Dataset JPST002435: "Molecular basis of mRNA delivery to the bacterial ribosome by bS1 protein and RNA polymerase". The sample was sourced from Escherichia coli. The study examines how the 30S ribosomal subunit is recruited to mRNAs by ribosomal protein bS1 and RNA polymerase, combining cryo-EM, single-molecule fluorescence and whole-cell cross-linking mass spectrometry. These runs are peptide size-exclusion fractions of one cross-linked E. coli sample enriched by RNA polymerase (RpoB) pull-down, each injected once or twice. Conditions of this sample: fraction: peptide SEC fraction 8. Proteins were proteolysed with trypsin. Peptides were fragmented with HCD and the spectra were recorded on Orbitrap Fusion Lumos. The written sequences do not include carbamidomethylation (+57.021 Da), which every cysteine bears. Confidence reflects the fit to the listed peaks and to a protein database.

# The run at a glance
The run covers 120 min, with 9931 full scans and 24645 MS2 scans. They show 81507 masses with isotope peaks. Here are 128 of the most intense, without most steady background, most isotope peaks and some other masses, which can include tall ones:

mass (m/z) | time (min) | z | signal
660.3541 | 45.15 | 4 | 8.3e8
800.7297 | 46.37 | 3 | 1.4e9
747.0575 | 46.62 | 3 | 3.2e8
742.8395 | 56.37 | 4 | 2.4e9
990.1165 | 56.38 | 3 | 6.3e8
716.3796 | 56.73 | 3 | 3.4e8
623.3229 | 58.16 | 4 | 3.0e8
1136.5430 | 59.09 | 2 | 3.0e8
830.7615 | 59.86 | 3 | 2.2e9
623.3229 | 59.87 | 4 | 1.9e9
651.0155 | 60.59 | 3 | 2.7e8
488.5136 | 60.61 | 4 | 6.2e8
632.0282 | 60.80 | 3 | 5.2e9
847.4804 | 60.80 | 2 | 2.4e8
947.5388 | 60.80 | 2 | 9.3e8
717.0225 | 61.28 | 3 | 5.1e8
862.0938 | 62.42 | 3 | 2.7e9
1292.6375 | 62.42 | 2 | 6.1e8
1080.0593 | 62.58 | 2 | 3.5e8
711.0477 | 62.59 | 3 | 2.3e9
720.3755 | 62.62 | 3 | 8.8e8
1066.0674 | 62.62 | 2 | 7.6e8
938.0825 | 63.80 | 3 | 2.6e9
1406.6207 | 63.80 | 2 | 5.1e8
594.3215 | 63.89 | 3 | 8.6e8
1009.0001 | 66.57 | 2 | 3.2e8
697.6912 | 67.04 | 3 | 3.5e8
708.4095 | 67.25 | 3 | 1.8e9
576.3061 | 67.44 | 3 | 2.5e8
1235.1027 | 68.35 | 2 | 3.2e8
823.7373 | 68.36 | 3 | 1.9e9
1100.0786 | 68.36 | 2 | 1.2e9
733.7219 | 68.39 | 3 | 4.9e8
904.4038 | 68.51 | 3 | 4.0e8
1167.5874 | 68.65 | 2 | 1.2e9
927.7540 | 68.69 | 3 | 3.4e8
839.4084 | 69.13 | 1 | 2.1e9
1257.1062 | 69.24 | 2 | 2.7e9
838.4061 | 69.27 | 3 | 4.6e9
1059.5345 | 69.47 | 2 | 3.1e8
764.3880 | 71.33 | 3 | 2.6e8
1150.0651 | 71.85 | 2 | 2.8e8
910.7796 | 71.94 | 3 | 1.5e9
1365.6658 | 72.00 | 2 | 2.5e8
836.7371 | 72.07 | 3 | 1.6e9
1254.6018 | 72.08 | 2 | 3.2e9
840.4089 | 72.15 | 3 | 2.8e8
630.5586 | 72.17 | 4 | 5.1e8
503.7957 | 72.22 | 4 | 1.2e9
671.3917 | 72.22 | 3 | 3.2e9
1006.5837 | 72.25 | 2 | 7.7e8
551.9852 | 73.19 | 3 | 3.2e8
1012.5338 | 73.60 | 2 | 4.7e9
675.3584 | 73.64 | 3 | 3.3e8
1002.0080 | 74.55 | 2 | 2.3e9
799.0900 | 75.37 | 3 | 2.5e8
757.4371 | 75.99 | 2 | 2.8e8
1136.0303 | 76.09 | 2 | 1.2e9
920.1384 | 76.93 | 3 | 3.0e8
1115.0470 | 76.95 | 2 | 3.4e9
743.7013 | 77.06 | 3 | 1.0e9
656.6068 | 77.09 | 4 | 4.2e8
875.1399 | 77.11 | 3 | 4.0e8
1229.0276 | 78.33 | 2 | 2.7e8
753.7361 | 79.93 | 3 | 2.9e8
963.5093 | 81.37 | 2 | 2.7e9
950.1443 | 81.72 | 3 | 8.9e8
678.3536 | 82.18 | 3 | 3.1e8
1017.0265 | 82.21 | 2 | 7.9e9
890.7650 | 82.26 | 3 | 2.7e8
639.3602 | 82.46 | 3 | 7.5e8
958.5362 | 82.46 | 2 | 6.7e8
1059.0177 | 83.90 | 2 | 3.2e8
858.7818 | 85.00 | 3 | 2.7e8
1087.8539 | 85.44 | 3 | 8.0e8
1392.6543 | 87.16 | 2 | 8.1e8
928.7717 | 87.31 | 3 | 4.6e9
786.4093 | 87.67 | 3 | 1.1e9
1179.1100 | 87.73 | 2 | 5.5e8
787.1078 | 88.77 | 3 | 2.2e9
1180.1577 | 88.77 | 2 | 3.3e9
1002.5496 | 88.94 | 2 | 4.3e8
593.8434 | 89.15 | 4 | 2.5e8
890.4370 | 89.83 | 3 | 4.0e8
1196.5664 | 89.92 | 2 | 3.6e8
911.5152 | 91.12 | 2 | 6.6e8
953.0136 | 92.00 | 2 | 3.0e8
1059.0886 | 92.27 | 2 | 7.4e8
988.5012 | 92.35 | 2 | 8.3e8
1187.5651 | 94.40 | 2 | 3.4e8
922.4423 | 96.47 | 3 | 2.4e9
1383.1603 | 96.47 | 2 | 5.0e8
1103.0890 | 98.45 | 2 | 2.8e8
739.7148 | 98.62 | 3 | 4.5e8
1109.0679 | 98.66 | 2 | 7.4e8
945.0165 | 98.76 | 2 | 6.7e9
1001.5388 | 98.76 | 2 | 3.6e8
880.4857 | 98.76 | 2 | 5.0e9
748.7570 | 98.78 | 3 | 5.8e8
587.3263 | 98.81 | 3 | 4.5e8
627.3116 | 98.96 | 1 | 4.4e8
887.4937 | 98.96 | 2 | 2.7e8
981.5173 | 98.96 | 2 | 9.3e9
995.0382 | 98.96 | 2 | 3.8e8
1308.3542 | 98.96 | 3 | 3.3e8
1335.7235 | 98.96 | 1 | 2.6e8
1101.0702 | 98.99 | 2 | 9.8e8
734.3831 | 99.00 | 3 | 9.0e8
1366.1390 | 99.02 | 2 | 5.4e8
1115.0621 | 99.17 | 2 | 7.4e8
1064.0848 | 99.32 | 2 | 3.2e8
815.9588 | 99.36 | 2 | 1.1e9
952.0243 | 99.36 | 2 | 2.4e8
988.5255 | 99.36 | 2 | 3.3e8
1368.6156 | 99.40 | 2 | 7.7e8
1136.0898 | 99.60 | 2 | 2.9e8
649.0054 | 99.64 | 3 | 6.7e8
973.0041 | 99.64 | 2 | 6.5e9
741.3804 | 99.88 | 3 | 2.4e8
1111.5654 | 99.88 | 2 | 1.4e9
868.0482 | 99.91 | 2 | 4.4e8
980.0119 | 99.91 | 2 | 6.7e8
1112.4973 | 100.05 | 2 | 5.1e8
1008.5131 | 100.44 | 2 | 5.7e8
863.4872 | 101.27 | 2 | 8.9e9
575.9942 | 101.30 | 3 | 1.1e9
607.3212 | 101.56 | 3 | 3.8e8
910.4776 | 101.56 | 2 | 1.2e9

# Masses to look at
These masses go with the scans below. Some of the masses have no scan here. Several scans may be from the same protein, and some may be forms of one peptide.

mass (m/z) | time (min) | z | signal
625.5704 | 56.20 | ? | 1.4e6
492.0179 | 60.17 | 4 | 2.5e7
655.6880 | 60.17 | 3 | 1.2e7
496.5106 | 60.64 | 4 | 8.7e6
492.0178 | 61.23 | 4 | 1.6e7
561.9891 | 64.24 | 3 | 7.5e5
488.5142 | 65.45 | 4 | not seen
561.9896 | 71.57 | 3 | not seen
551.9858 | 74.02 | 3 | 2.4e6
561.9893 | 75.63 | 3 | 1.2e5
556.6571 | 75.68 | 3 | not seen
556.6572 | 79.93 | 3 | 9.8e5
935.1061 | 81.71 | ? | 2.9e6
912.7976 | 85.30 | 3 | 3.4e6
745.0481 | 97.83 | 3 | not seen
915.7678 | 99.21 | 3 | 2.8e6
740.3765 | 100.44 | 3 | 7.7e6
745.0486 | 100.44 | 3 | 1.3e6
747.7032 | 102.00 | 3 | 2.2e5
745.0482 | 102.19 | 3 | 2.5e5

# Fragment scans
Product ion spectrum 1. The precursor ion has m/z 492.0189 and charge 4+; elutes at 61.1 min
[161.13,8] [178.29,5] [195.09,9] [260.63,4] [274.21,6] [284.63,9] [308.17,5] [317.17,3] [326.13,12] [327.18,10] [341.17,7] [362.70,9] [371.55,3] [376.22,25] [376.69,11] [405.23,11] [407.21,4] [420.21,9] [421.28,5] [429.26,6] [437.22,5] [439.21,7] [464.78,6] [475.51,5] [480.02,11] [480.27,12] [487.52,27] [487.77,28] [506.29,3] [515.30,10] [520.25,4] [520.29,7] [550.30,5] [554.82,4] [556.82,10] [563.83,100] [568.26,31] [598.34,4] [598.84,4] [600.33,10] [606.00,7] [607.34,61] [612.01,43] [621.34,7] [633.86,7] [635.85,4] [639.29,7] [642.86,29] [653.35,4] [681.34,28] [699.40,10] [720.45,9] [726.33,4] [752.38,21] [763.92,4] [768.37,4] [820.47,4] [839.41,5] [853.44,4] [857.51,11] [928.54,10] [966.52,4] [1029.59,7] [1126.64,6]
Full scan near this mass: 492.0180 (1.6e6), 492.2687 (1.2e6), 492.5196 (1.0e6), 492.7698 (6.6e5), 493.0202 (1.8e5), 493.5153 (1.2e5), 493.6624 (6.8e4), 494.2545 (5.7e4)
Peak assignments: none made
Plausible peptides: none found

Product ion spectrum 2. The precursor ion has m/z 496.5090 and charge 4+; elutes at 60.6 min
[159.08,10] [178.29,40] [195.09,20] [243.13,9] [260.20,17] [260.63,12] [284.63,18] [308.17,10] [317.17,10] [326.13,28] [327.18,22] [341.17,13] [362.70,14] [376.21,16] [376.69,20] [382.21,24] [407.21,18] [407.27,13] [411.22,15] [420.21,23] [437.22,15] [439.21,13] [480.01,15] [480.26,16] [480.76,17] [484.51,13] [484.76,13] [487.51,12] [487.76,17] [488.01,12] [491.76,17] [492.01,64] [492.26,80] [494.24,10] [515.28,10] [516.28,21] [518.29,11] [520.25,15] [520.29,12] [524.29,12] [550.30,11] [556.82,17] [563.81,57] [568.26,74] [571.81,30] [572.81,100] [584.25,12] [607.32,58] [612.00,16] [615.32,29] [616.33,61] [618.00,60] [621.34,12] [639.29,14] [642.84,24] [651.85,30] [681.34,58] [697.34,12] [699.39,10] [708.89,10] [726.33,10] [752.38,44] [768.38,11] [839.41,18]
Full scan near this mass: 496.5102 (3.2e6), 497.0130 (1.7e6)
Peak assignments: AS internal 159.08, GH internal 195.09, IE internal 243.13, y(2) 260.20, b(5)++ 284.63, GHI internal 308.17, b(3) 326.13, b(6)++ 341.17, b(7)++ 376.69, y(9)+++ 382.21, PTAH internal 407.21, y(3) 407.27, y(10)+++ 411.22, b(8)++ 420.21, GHIE internal 437.22, b(4) 439.21, p-H2O++++ 492.01, p-NH3++++ 492.26, y(8)-H2O++ 515.28, PTAHI internal 520.29, y(8)++ 524.29, y(9)-H2O++ 563.81, b(5) 568.26, y(9)++ 572.81, y(10)-H2O++ 607.32, y(10)++ 616.33, y(16)+++ 618.00, y(11)-H2O++ 642.84, y(11)++ 651.85, b(6) 681.34, y(12)-H2O++ 699.39, b(7) 752.38, b(8) 839.41
Plausible peptides: {"MGHIELASPTAHIW[Dioxidation]FLK": "80%", "another sequence or form": "20%"}

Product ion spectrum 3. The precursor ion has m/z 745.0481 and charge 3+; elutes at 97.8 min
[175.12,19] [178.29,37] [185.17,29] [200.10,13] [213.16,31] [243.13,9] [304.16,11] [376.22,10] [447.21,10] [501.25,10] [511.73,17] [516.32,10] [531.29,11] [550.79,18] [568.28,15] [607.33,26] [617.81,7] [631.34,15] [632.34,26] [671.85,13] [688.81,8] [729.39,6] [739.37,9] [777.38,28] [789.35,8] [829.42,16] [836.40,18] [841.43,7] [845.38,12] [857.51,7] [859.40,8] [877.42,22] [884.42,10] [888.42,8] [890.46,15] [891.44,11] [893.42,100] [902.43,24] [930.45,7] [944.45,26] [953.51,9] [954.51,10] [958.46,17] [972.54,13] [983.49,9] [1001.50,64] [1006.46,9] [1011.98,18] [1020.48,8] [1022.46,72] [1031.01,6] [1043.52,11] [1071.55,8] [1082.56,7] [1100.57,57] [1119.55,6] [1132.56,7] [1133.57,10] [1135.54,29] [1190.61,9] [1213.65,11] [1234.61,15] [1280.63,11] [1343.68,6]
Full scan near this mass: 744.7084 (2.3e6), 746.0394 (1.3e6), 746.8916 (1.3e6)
Peak assignments: none made
Plausible peptides: no peptide assigned

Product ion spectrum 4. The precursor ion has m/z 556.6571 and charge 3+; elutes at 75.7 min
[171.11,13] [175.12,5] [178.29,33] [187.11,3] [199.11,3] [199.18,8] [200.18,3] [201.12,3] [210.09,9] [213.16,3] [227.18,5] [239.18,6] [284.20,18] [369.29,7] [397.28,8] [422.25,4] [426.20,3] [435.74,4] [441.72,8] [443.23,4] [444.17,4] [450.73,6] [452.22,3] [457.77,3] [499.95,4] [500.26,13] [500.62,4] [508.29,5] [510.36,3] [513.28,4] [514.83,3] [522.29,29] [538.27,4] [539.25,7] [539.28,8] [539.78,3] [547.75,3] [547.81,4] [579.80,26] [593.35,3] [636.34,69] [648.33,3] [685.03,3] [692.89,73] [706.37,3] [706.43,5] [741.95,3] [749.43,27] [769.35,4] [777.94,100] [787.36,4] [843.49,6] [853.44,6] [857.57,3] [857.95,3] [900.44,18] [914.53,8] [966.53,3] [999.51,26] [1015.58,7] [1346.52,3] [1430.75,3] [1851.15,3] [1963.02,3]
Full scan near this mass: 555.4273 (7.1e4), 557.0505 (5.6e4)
Peak assignments: b(2) 171.11, y(1) 175.12, LL-CO internal 199.18, LL internal 227.18, b(3) 284.20, a(4) 369.29, b(4) 397.28, y(12)+++ 499.95, b(5) 510.36, y(8)-H2O++ 513.28, y(8)++ 522.29, y(9)++ 579.80, y(10)++ 636.34, y(11)++ 692.89, y(12)++ 749.43, y(13)++ 777.94
Plausible peptides: {"IGLLLDMPLRDIE[Methyl]R": "40%", "IGLLLDMPLR[Methyl]DIER": "25%", "IGLLLDMPLRD[Methyl]IER": "20%", "another sequence or form": "15%"}
Same sequence; the site is what is uncertain.

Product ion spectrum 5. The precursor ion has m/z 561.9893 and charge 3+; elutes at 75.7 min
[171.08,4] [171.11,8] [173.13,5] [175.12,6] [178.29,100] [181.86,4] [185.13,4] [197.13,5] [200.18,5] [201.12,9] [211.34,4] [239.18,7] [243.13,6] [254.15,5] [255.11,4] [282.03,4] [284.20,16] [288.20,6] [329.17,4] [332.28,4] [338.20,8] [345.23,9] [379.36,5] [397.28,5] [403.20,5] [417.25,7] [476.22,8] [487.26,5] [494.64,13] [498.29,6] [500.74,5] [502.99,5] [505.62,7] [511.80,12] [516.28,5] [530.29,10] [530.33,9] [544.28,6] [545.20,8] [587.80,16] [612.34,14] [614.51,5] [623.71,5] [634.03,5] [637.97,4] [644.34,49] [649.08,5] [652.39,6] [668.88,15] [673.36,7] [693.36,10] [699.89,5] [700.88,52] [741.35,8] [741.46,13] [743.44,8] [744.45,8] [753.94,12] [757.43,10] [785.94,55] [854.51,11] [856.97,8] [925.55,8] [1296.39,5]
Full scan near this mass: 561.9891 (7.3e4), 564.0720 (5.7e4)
Peak assignments: b(2) 171.11, y(1) 175.12, b(3) 284.20, b(4) 397.28, y(3) 417.25, y(8)-CH4SO++ 498.29, y(8)++ 530.29, y(9)++ 587.80, y(10)-CH4SO++ 612.34, y(10)++ 644.34, y(11)-CH4SO++ 668.88, y(11)++ 700.88, y(13)-CH4SO++ 753.94, y(12)++ 757.43, y(13)++ 785.94
Plausible peptides: {"IGLLLDM[Oxidation]PLR[Methyl]DIER": "45%", "IGLLLDM[Oxidation]PLRD[Methyl]IER": "35%", "IGLLLDM[Oxidation]PLRDIE[Methyl]R": "5%", "another sequence or form": "15%"}
Same sequence; the site is what is uncertain.

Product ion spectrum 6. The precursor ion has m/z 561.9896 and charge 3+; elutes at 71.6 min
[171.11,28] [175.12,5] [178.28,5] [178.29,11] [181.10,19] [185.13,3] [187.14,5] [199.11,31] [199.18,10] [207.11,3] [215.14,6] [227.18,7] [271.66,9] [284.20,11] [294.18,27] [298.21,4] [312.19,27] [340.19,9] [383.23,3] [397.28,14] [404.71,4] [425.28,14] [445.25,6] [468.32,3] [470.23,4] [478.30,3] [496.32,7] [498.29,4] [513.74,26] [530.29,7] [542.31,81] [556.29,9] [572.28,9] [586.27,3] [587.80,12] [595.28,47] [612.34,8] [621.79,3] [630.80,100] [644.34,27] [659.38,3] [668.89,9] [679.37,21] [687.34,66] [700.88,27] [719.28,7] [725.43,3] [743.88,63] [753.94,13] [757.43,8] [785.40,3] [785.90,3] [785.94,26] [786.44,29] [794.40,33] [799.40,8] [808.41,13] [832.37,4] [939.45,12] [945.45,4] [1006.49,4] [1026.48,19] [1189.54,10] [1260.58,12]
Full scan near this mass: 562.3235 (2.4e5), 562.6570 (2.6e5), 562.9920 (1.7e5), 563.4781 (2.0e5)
Peak assignments: b(2) 171.11, y(1) 175.12, b(3) 284.20, b(4) 397.28, y(8)-CH4SO++ 498.29, y(8)++ 530.29, y(9)++ 587.80, y(10)-CH4SO++ 612.34, y(10)++ 644.34, y(11)-CH4SO++ 668.89, y(11)++ 700.88, y(12)-CH4SO++ 725.43, y(13)-CH4SO++ 753.94, y(12)++ 757.43, y(13)++ 785.94, y(13)++ 13C 786.44
Plausible peptides: {"IGLLLDM[Oxidation]PLRDIE[Methyl]R": "45%", "IGLLLDM[Oxidation]PLR[Methyl]DIER": "25%", "IGLLLDM[Oxidation]PLRD[Methyl]IER": "20%", "another sequence or form": "10%"}
Same sequence; the site is what is uncertain.

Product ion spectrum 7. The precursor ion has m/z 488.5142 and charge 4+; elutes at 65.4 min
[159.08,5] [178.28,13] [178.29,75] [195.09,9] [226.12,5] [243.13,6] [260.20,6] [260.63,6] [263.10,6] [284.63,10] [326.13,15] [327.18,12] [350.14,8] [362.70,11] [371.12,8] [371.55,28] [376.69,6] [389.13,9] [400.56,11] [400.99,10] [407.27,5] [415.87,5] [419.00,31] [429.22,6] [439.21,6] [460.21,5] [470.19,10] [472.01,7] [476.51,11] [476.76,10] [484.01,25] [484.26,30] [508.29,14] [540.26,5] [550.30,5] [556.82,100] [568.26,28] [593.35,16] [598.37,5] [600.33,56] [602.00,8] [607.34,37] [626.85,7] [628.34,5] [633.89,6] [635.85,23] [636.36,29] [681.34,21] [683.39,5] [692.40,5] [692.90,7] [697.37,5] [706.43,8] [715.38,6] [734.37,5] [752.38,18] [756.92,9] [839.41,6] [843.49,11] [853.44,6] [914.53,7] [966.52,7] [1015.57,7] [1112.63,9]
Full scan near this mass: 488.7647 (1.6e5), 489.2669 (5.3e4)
Peak assignments: AS internal 159.08, GH internal 195.09, IE internal 243.13, y(2) 260.20, b(5)++ 284.63, b(3) 326.13, y(9)+++ 371.55, b(7)++ 376.69, y(10)+++ 400.56, y(3) 407.27, b(12)+++ 415.87, b(4) 439.21, p-H2O++++ 484.01, p-NH3++++ 484.26, y(8)++ 508.29, a(5) 540.26, y(9)++ 556.82, b(5) 568.26, y(4) 593.35, y(10)++ 600.33, y(16)+++ 607.34, y(11)-H2O++ 626.85, y(11)++ 635.85, y(11)++ 13C 636.36, b(6) 681.34, y(12)-H2O++ 683.39, y(12)++ 692.40, y(12)++ 13C 692.90, y(5) 706.43, b(7)-H2O 734.37, b(7) 752.38, y(13)++ 756.92, b(8) 839.41, y(6) 843.49, y(7) 914.53, y(8) 1015.57, y(9) 1112.63
Plausible peptides: {"MGHIELASPTAHIWFLK": "99%"}

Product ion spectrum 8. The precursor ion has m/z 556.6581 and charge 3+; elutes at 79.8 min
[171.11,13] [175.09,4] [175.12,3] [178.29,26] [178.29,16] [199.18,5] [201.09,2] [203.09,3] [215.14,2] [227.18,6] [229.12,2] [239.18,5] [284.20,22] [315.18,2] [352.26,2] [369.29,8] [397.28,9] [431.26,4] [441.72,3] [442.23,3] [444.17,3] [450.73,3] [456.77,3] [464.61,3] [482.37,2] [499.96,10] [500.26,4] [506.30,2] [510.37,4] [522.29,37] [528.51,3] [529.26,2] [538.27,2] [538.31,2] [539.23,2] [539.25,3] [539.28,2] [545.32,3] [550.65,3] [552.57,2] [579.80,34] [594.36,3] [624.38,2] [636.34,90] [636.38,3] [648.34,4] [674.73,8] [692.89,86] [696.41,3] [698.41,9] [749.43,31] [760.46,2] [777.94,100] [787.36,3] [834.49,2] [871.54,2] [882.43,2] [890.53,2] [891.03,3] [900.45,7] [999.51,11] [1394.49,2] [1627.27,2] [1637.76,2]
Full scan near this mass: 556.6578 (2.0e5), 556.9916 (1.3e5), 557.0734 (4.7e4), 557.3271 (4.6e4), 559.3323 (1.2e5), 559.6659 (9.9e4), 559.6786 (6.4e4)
Peak assignments: b(2) 171.11, y(1) 175.12, LL-CO internal 199.18, LL internal 227.18, LD internal 229.12, b(3) 284.20, a(4) 369.29, b(4) 397.28, y(3) 431.26, y(7)++ 456.77, a(5) 482.37, y(12)+++ 499.96, b(5) 510.37, y(8)++ 522.29, y(4)-NH3 529.26, p-H2O+++ 550.65, y(9)++ 579.80, y(10)++ 636.34, y(11)++ 692.89, y(12)++ 749.43, y(13)++ 777.94
Plausible peptides: {"IGLLLDMPLRDIE[Methyl]R": "85%", "another sequence or form": "15%"}

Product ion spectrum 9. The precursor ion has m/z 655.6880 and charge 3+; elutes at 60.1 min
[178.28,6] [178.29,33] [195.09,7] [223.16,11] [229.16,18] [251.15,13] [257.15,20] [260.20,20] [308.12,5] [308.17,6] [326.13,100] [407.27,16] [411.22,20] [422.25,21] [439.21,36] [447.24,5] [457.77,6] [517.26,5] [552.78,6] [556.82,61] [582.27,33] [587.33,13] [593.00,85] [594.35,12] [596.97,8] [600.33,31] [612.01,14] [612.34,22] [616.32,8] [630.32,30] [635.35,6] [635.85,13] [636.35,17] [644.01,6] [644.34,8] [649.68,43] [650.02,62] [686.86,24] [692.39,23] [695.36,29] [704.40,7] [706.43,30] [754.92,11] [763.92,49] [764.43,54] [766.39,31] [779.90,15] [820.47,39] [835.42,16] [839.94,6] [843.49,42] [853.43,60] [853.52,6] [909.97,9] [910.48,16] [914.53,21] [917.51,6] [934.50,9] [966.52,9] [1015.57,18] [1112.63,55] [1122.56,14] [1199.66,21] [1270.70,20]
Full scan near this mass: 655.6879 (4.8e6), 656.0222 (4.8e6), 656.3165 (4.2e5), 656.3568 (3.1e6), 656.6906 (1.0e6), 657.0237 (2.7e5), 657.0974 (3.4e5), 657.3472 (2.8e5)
Relative to scan 7, this peptide measures about 14.01 Da heavier. Recurring here: that scan's y(6), y(7), y(8), y(9), y(9)++, y(10)++, y(11)++ and y(12)++. Shifted by that mass, divided by the ion's charge: that scan's b(5) to 582.27, b(6) to 695.36, b(7) to 766.39, b(8) to 853.43, y(13)++ to 763.92.
Peak assignments: GH internal 195.09, HI-CO internal 223.16, IE[Methyl]-CO internal 229.16, HI internal 251.15, IE[Methyl] internal 257.15, y(2) 260.20, b(3)-H2O 308.12, GHI internal 308.17, b(3) 326.13, y(3) 407.27, a(4) 411.22, y(6)++ 422.25, b(4) 439.21, IWF internal 447.24, y(7)++ 457.77, b(10)-H2O++ 517.26, b(11)-H2O++ 552.78, y(9)++ 556.82, b(5) 582.27, y(15)+++ 593.00, y(10)++ 600.33, y(16)+++ 612.01, y(16)+++ 13C 612.34, b(12)++ 630.32, y(11)++ 635.85, y(11)++ 13C 636.35, p-H2O+++ 649.68, p-H2O+++ 13C 650.02, b(13)++ 686.86, y(12)++ 692.39, b(6) 695.36, y(5) 706.43, y(13)-H2O++ 754.92, y(13)++ 763.92, y(13)++ 13C 764.43, b(7) 766.39, b(14)++ 779.90, y(14)++ 820.47, b(8)-H2O 835.42, y(6) 843.49, b(8) 853.43, b(16)++ 909.97, b(16)++ 13C 910.48, y(7) 914.53, y(16)++ 917.51, y(8) 1015.57, y(9) 1112.63, b(11) 1122.56, y(10) 1199.66, y(11) 1270.70
Plausible peptides: {"MGHIE[Methyl]LASPTAHIWFLK": "90%"}

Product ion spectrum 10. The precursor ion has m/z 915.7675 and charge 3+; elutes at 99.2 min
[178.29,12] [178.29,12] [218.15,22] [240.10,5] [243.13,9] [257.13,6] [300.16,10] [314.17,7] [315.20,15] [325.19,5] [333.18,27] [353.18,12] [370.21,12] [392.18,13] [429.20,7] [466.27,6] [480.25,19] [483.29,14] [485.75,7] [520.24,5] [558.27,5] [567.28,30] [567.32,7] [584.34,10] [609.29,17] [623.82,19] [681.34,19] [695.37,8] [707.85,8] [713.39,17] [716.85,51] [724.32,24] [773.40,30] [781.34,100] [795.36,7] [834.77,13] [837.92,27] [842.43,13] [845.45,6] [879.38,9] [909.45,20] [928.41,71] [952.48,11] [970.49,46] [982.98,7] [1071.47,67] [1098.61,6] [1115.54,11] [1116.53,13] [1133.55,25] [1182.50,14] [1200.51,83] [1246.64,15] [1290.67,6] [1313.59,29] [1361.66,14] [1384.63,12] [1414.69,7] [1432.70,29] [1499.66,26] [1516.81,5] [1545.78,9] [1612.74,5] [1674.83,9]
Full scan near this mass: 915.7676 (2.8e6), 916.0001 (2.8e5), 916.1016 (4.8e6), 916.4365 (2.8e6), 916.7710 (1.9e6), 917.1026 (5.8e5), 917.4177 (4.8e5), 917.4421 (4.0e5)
Peak assignments: y(2) 218.15, b(2)-NH3 240.10, LE internal 243.13, b(2) 257.13, LDA internal 300.16, ALE internal 314.17, y(3) 333.18, b(3)-NH3 353.18, b(3) 370.21, YLD internal 392.18, DALE internal 429.20, b(4)-NH3 466.27, y(4) 480.25, b(4) 483.29, QYLD internal 520.24, b(5)-NH3 567.32, b(5) 584.34, y(5) 609.29, b(6)-H2O 695.37, b(6) 713.39, y(6) 724.32, y(7) 781.34, b(7) 842.43, y(8) 928.41, b(8)-H2O 952.48, b(8) 970.49, y(9) 1071.47, b(9)-H2O 1115.54, b(9)-NH3 1116.53, b(9) 1133.55, y(10)-H2O 1182.50, y(10) 1200.51, b(10) 1246.64, y(11) 1313.59, b(11) 1361.66, y(12) 1384.63, b(12)-H2O 1414.69, b(12) 1432.70, y(13) 1499.66, b(13) 1545.78, y(14) 1612.74, b(14) 1674.83
Plausible peptides: {"QQILTEEQYLDALEE[Methyl]FGDEFDAK": "90%"}

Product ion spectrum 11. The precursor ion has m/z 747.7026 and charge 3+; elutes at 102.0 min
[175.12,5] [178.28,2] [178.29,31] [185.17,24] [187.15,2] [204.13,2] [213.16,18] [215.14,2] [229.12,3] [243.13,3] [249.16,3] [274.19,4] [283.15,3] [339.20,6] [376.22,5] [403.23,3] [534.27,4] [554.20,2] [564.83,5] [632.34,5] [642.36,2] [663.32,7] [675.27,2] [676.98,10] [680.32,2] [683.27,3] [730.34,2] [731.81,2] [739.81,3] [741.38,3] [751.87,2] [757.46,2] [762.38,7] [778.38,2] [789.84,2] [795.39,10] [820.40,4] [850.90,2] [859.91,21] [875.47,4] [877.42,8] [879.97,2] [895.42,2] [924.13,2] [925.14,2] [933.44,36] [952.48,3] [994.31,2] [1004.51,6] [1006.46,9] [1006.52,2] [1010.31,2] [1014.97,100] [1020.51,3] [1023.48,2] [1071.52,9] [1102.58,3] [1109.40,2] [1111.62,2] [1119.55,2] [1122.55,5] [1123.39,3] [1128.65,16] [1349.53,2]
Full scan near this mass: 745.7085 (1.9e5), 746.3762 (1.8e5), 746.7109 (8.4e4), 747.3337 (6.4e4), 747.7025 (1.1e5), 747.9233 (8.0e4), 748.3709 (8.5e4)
Peak assignments: none made
Plausible peptides: unknown

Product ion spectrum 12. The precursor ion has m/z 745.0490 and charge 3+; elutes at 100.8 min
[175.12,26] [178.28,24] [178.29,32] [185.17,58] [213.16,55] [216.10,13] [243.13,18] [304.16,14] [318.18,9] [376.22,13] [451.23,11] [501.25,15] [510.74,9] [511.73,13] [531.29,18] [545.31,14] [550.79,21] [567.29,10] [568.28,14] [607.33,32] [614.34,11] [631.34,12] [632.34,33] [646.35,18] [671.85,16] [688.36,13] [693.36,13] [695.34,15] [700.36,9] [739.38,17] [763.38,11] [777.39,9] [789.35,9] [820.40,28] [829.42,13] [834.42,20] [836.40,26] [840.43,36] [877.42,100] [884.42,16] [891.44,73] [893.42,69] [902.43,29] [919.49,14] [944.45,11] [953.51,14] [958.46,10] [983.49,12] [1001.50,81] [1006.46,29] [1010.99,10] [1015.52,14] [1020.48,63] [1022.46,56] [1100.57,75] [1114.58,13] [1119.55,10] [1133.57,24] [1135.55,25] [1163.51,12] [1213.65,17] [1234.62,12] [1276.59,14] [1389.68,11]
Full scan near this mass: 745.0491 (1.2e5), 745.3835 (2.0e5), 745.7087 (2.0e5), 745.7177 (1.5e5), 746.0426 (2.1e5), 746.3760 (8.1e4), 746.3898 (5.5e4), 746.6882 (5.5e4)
Peak assignments: y(1) 175.12, a(2) 185.17, b(2) 213.16, TN internal 216.10, IE internal 243.13, y(2) 318.18, b(3) 376.22, y(9)++ 510.74, y(4) 545.31, y(10)++ 567.29, y(5) 646.35, y(6) 777.39, y(7) 834.42, b(7)-H2O 884.42, y(8) 891.44, b(7) 902.43, b(8)-H2O 983.49, b(8) 1001.50, y(17)++ 1010.99, y(9) 1020.48, b(9) 1100.57, y(10) 1133.57, b(10) 1213.65
Plausible peptides: {"VLYFESYVVIEGGMTNLE[Methyl]R": "70%", "VLYFESYVVIE[Methyl]GGMTNLER": "10%", "another sequence or form": "20%"}
Same sequence; the site is what is uncertain.

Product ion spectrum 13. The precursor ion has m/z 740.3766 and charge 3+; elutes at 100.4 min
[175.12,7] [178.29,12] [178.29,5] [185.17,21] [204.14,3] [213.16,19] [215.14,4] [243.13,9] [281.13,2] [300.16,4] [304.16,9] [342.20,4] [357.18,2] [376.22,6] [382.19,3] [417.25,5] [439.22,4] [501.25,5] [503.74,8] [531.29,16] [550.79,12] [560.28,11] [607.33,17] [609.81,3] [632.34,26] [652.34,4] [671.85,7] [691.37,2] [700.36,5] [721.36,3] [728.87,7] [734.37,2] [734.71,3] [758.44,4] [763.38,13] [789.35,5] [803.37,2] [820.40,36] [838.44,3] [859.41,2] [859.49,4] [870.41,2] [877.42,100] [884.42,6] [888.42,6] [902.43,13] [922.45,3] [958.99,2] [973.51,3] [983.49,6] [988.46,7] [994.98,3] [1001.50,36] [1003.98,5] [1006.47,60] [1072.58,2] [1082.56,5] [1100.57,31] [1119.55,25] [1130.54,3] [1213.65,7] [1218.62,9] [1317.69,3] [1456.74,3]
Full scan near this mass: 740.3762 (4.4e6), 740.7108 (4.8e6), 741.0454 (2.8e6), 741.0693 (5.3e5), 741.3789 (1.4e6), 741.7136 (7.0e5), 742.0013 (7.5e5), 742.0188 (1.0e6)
Peak assignments: y(1) 175.12, a(2) 185.17, b(2) 213.16, IE-CO internal 215.14, IE internal 243.13, IEG internal 300.16, y(2) 304.16, VIE internal 342.20, NLE internal 357.18, b(3) 376.22, y(6)++ 382.19, y(3) 417.25, y(8)++ 439.22, y(9)++ 503.74, y(4) 531.29, y(10)++ 560.28, y(11)++ 609.81, y(5) 632.34, b(5) 652.34, b(6)-H2O 721.36, p-H2O+++ 734.37, p-NH3+++ 734.71, y(6) 763.38, y(7) 820.40, y(8)-H2O 859.41, y(8) 877.42, b(7)-H2O 884.42, b(7) 902.43, y(16)++ 922.45, a(8) 973.51, b(8)-H2O 983.49, y(9)-H2O 988.46, y(17)-H2O++ 994.98, b(8) 1001.50, y(17)++ 1003.98, y(9) 1006.47, a(9) 1072.58, b(9)-H2O 1082.56, b(9) 1100.57, y(10) 1119.55, b(10) 1213.65, y(11) 1218.62, y(12) 1317.69, b(13) 1456.74
Plausible peptides: {"VLYFESYVVIEGGMTNLER": "99%"}

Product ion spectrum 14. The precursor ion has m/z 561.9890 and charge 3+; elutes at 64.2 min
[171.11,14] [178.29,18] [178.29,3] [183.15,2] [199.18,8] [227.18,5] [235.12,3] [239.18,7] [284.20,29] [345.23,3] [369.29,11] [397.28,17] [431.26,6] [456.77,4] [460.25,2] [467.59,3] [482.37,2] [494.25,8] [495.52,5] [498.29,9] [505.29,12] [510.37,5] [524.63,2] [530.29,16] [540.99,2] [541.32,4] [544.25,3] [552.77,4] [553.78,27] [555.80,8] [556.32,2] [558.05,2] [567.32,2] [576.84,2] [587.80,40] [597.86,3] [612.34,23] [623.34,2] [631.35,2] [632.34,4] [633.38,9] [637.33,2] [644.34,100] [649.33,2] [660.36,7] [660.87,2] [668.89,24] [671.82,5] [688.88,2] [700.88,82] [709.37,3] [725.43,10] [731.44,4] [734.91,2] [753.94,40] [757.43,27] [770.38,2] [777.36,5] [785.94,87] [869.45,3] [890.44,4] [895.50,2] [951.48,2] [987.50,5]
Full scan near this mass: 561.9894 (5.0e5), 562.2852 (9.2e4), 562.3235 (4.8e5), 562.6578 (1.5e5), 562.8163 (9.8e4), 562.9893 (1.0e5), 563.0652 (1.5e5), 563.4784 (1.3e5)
Against scan 8, the neutral mass is about 15.99 Da heavier. Shared peaks include scan 8's b(2), b(3), b(4), b(5), y(3) and y(7)++. Shifted by that mass, divided by the ion's charge: that scan's y(8)++ to 530.29, y(9)++ to 587.80, y(10)++ to 644.34, y(11)++ to 700.88, y(12)++ to 757.43.
Peak assignments: b(2) 171.11, LL-CO internal 199.18, LL internal 227.18, b(3) 284.20, a(4) 369.29, b(4) 397.28, y(3) 431.26, y(7)++ 456.77, y(11)+++ 467.59, a(5) 482.37, y(8)-CH4SO++ 498.29, y(12)+++ 505.29, b(5) 510.37, y(8)++ 530.29, y(9)-CH4SO++ 555.80, y(9)++ 587.80, y(10)-CH4SO++ 612.34, y(10)++ 644.34, y(11)-CH4SO++ 668.89, y(11)++ 700.88, y(12)-CH4SO++ 725.43, y(13)-CH4SO++ 753.94, y(12)++ 757.43, y(13)++ 785.94, y(7)-NH3 895.50
Plausible peptides: {"IGLLLDM[Oxidation]PLRDIE[Methyl]R": "80%", "another sequence or form": "20%"}

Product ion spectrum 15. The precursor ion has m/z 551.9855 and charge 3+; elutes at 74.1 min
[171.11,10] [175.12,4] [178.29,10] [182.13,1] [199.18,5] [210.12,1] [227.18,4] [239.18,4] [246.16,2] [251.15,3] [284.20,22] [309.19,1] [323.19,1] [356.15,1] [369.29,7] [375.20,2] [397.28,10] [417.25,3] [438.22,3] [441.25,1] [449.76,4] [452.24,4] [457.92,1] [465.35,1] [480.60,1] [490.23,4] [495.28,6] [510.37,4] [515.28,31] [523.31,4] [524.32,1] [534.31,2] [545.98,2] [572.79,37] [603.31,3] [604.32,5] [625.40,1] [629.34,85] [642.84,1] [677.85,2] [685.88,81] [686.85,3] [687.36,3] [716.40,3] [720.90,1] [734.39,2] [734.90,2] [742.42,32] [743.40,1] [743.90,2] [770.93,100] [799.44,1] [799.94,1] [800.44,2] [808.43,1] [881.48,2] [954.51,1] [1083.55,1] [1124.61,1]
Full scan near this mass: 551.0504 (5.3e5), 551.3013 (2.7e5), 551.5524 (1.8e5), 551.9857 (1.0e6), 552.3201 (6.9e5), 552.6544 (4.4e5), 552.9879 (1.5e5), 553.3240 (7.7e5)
Relative to scan 8, the neutral mass is about 14.02 Da lighter. Shared peaks include that scan's b(2), b(3), b(4), b(5) and y(1). Shifted by that mass, divided by the ion's charge: that scan's y(3) to 417.25, y(7)++ to 449.76, y(8)++ to 515.28, y(9)++ to 572.79, y(10)++ to 629.34.
Peak assignments: b(2) 171.11, y(1) 175.12, LL-CO internal 199.18, LL internal 227.18, b(3) 284.20, a(4) 369.29, b(4) 397.28, y(3) 417.25, y(7)-NH3++ 441.25, y(7)++ 449.76, y(12)+++ 495.28, b(5) 510.37, y(8)++ 515.28, p-H2O+++ 545.98, y(9)++ 572.79, b(6) 625.40, y(10)++ 629.34, y(11)++ 685.88, y(12)++ 742.42, y(13)++ 770.93, y(7)-NH3 881.48
Plausible peptides: {"IGLLLDMPLRDIER": "99%"}

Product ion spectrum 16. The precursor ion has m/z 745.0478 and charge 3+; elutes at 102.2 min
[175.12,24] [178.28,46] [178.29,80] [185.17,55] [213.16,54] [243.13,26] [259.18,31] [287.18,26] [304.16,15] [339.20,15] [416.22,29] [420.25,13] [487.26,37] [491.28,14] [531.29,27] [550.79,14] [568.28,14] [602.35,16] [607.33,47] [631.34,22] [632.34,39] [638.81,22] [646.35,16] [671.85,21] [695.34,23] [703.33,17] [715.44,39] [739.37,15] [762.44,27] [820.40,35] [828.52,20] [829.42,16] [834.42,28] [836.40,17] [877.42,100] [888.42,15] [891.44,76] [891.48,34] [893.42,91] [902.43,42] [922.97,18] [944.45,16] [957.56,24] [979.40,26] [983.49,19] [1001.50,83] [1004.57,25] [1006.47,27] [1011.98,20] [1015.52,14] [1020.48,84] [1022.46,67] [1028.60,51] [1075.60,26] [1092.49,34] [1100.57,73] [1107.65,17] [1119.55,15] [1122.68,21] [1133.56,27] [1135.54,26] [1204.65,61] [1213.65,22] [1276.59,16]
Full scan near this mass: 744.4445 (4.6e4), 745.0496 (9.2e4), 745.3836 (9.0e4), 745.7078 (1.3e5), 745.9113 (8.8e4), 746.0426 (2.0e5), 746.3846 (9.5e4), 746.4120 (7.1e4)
Relative to scan 13, the neutral mass is about 14.01 Da heavier. Recurring here: that scan's b(9), b(10), y(1), y(2), y(4), y(5), y(7) and y(8). Moved by the same mass: scan 13's y(9) to 1020.48, y(10) to 1133.56.
Peak assignments: y(1) 175.12, a(2) 185.17, b(2) 213.16, y(2) 304.16, y(4) 531.29, y(5) 632.34, b(6) 739.37, y(7) 820.40, y(8) 877.42, b(7) 902.43, b(8)-H2O 983.49, b(8) 1001.50, y(9) 1020.48, b(9) 1100.57, y(10) 1133.56, b(10) 1213.65
Plausible peptides: {"VLYFESYVVIE[Methyl]GGMTNLER": "85%", "another sequence or form": "15%"}

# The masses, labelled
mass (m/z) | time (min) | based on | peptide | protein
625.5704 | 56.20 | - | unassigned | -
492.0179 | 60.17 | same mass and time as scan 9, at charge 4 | MGHIE[Methyl]LASPTAHIWFLK | rpoC
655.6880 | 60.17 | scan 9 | MGHIE[Methyl]LASPTAHIWFLK | rpoC
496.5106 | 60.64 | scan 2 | MGHIELASPTAHIW[Dioxidation]FLK (uncertain) | rpoC, if the peptide is right
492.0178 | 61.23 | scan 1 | unassigned | -
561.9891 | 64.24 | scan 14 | IGLLLDM[Oxidation]PLRDIE[Methyl]R (uncertain) | rpoC, if the peptide is right
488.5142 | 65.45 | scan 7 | MGHIELASPTAHIWFLK | rpoC
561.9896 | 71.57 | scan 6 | IGLLLDM[Oxidation]PLRDIE[Methyl]R (site uncertain) | rpoC
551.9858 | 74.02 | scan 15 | IGLLLDMPLRDIER | rpoC
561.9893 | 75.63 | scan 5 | IGLLLDM[Oxidation]PLR[Methyl]DIER (site uncertain) | rpoC
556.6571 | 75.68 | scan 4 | IGLLLDMPLRDIE[Methyl]R (site uncertain) | rpoC
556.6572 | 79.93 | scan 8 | IGLLLDMPLRDIE[Methyl]R | rpoC
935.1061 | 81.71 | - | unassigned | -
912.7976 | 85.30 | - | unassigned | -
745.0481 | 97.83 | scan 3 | unassigned | -
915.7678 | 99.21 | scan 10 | QQILTEEQYLDALEE[Methyl]FGDEFDAK | rpoC
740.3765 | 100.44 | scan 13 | VLYFESYVVIEGGMTNLER | rpoC
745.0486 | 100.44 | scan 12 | VLYFESYVVIEGGMTNLE[Methyl]R (uncertain) | rpoC, if the peptide is right
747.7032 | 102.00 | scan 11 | unassigned | -
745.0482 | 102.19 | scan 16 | VLYFESYVVIE[Methyl]GGMTNLER | rpoC

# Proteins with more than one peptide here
- Scans 4, 5, 6, 7, 8, 9, 10, 13, 15 and 16: 4 peptides of DNA-directed RNA polymerase subunit beta' (rpoC, P0A8T8). These scans cover residues 102-118 and 124-179 of its 1407 residues. Scans 2, 12 and 14 may belong here too.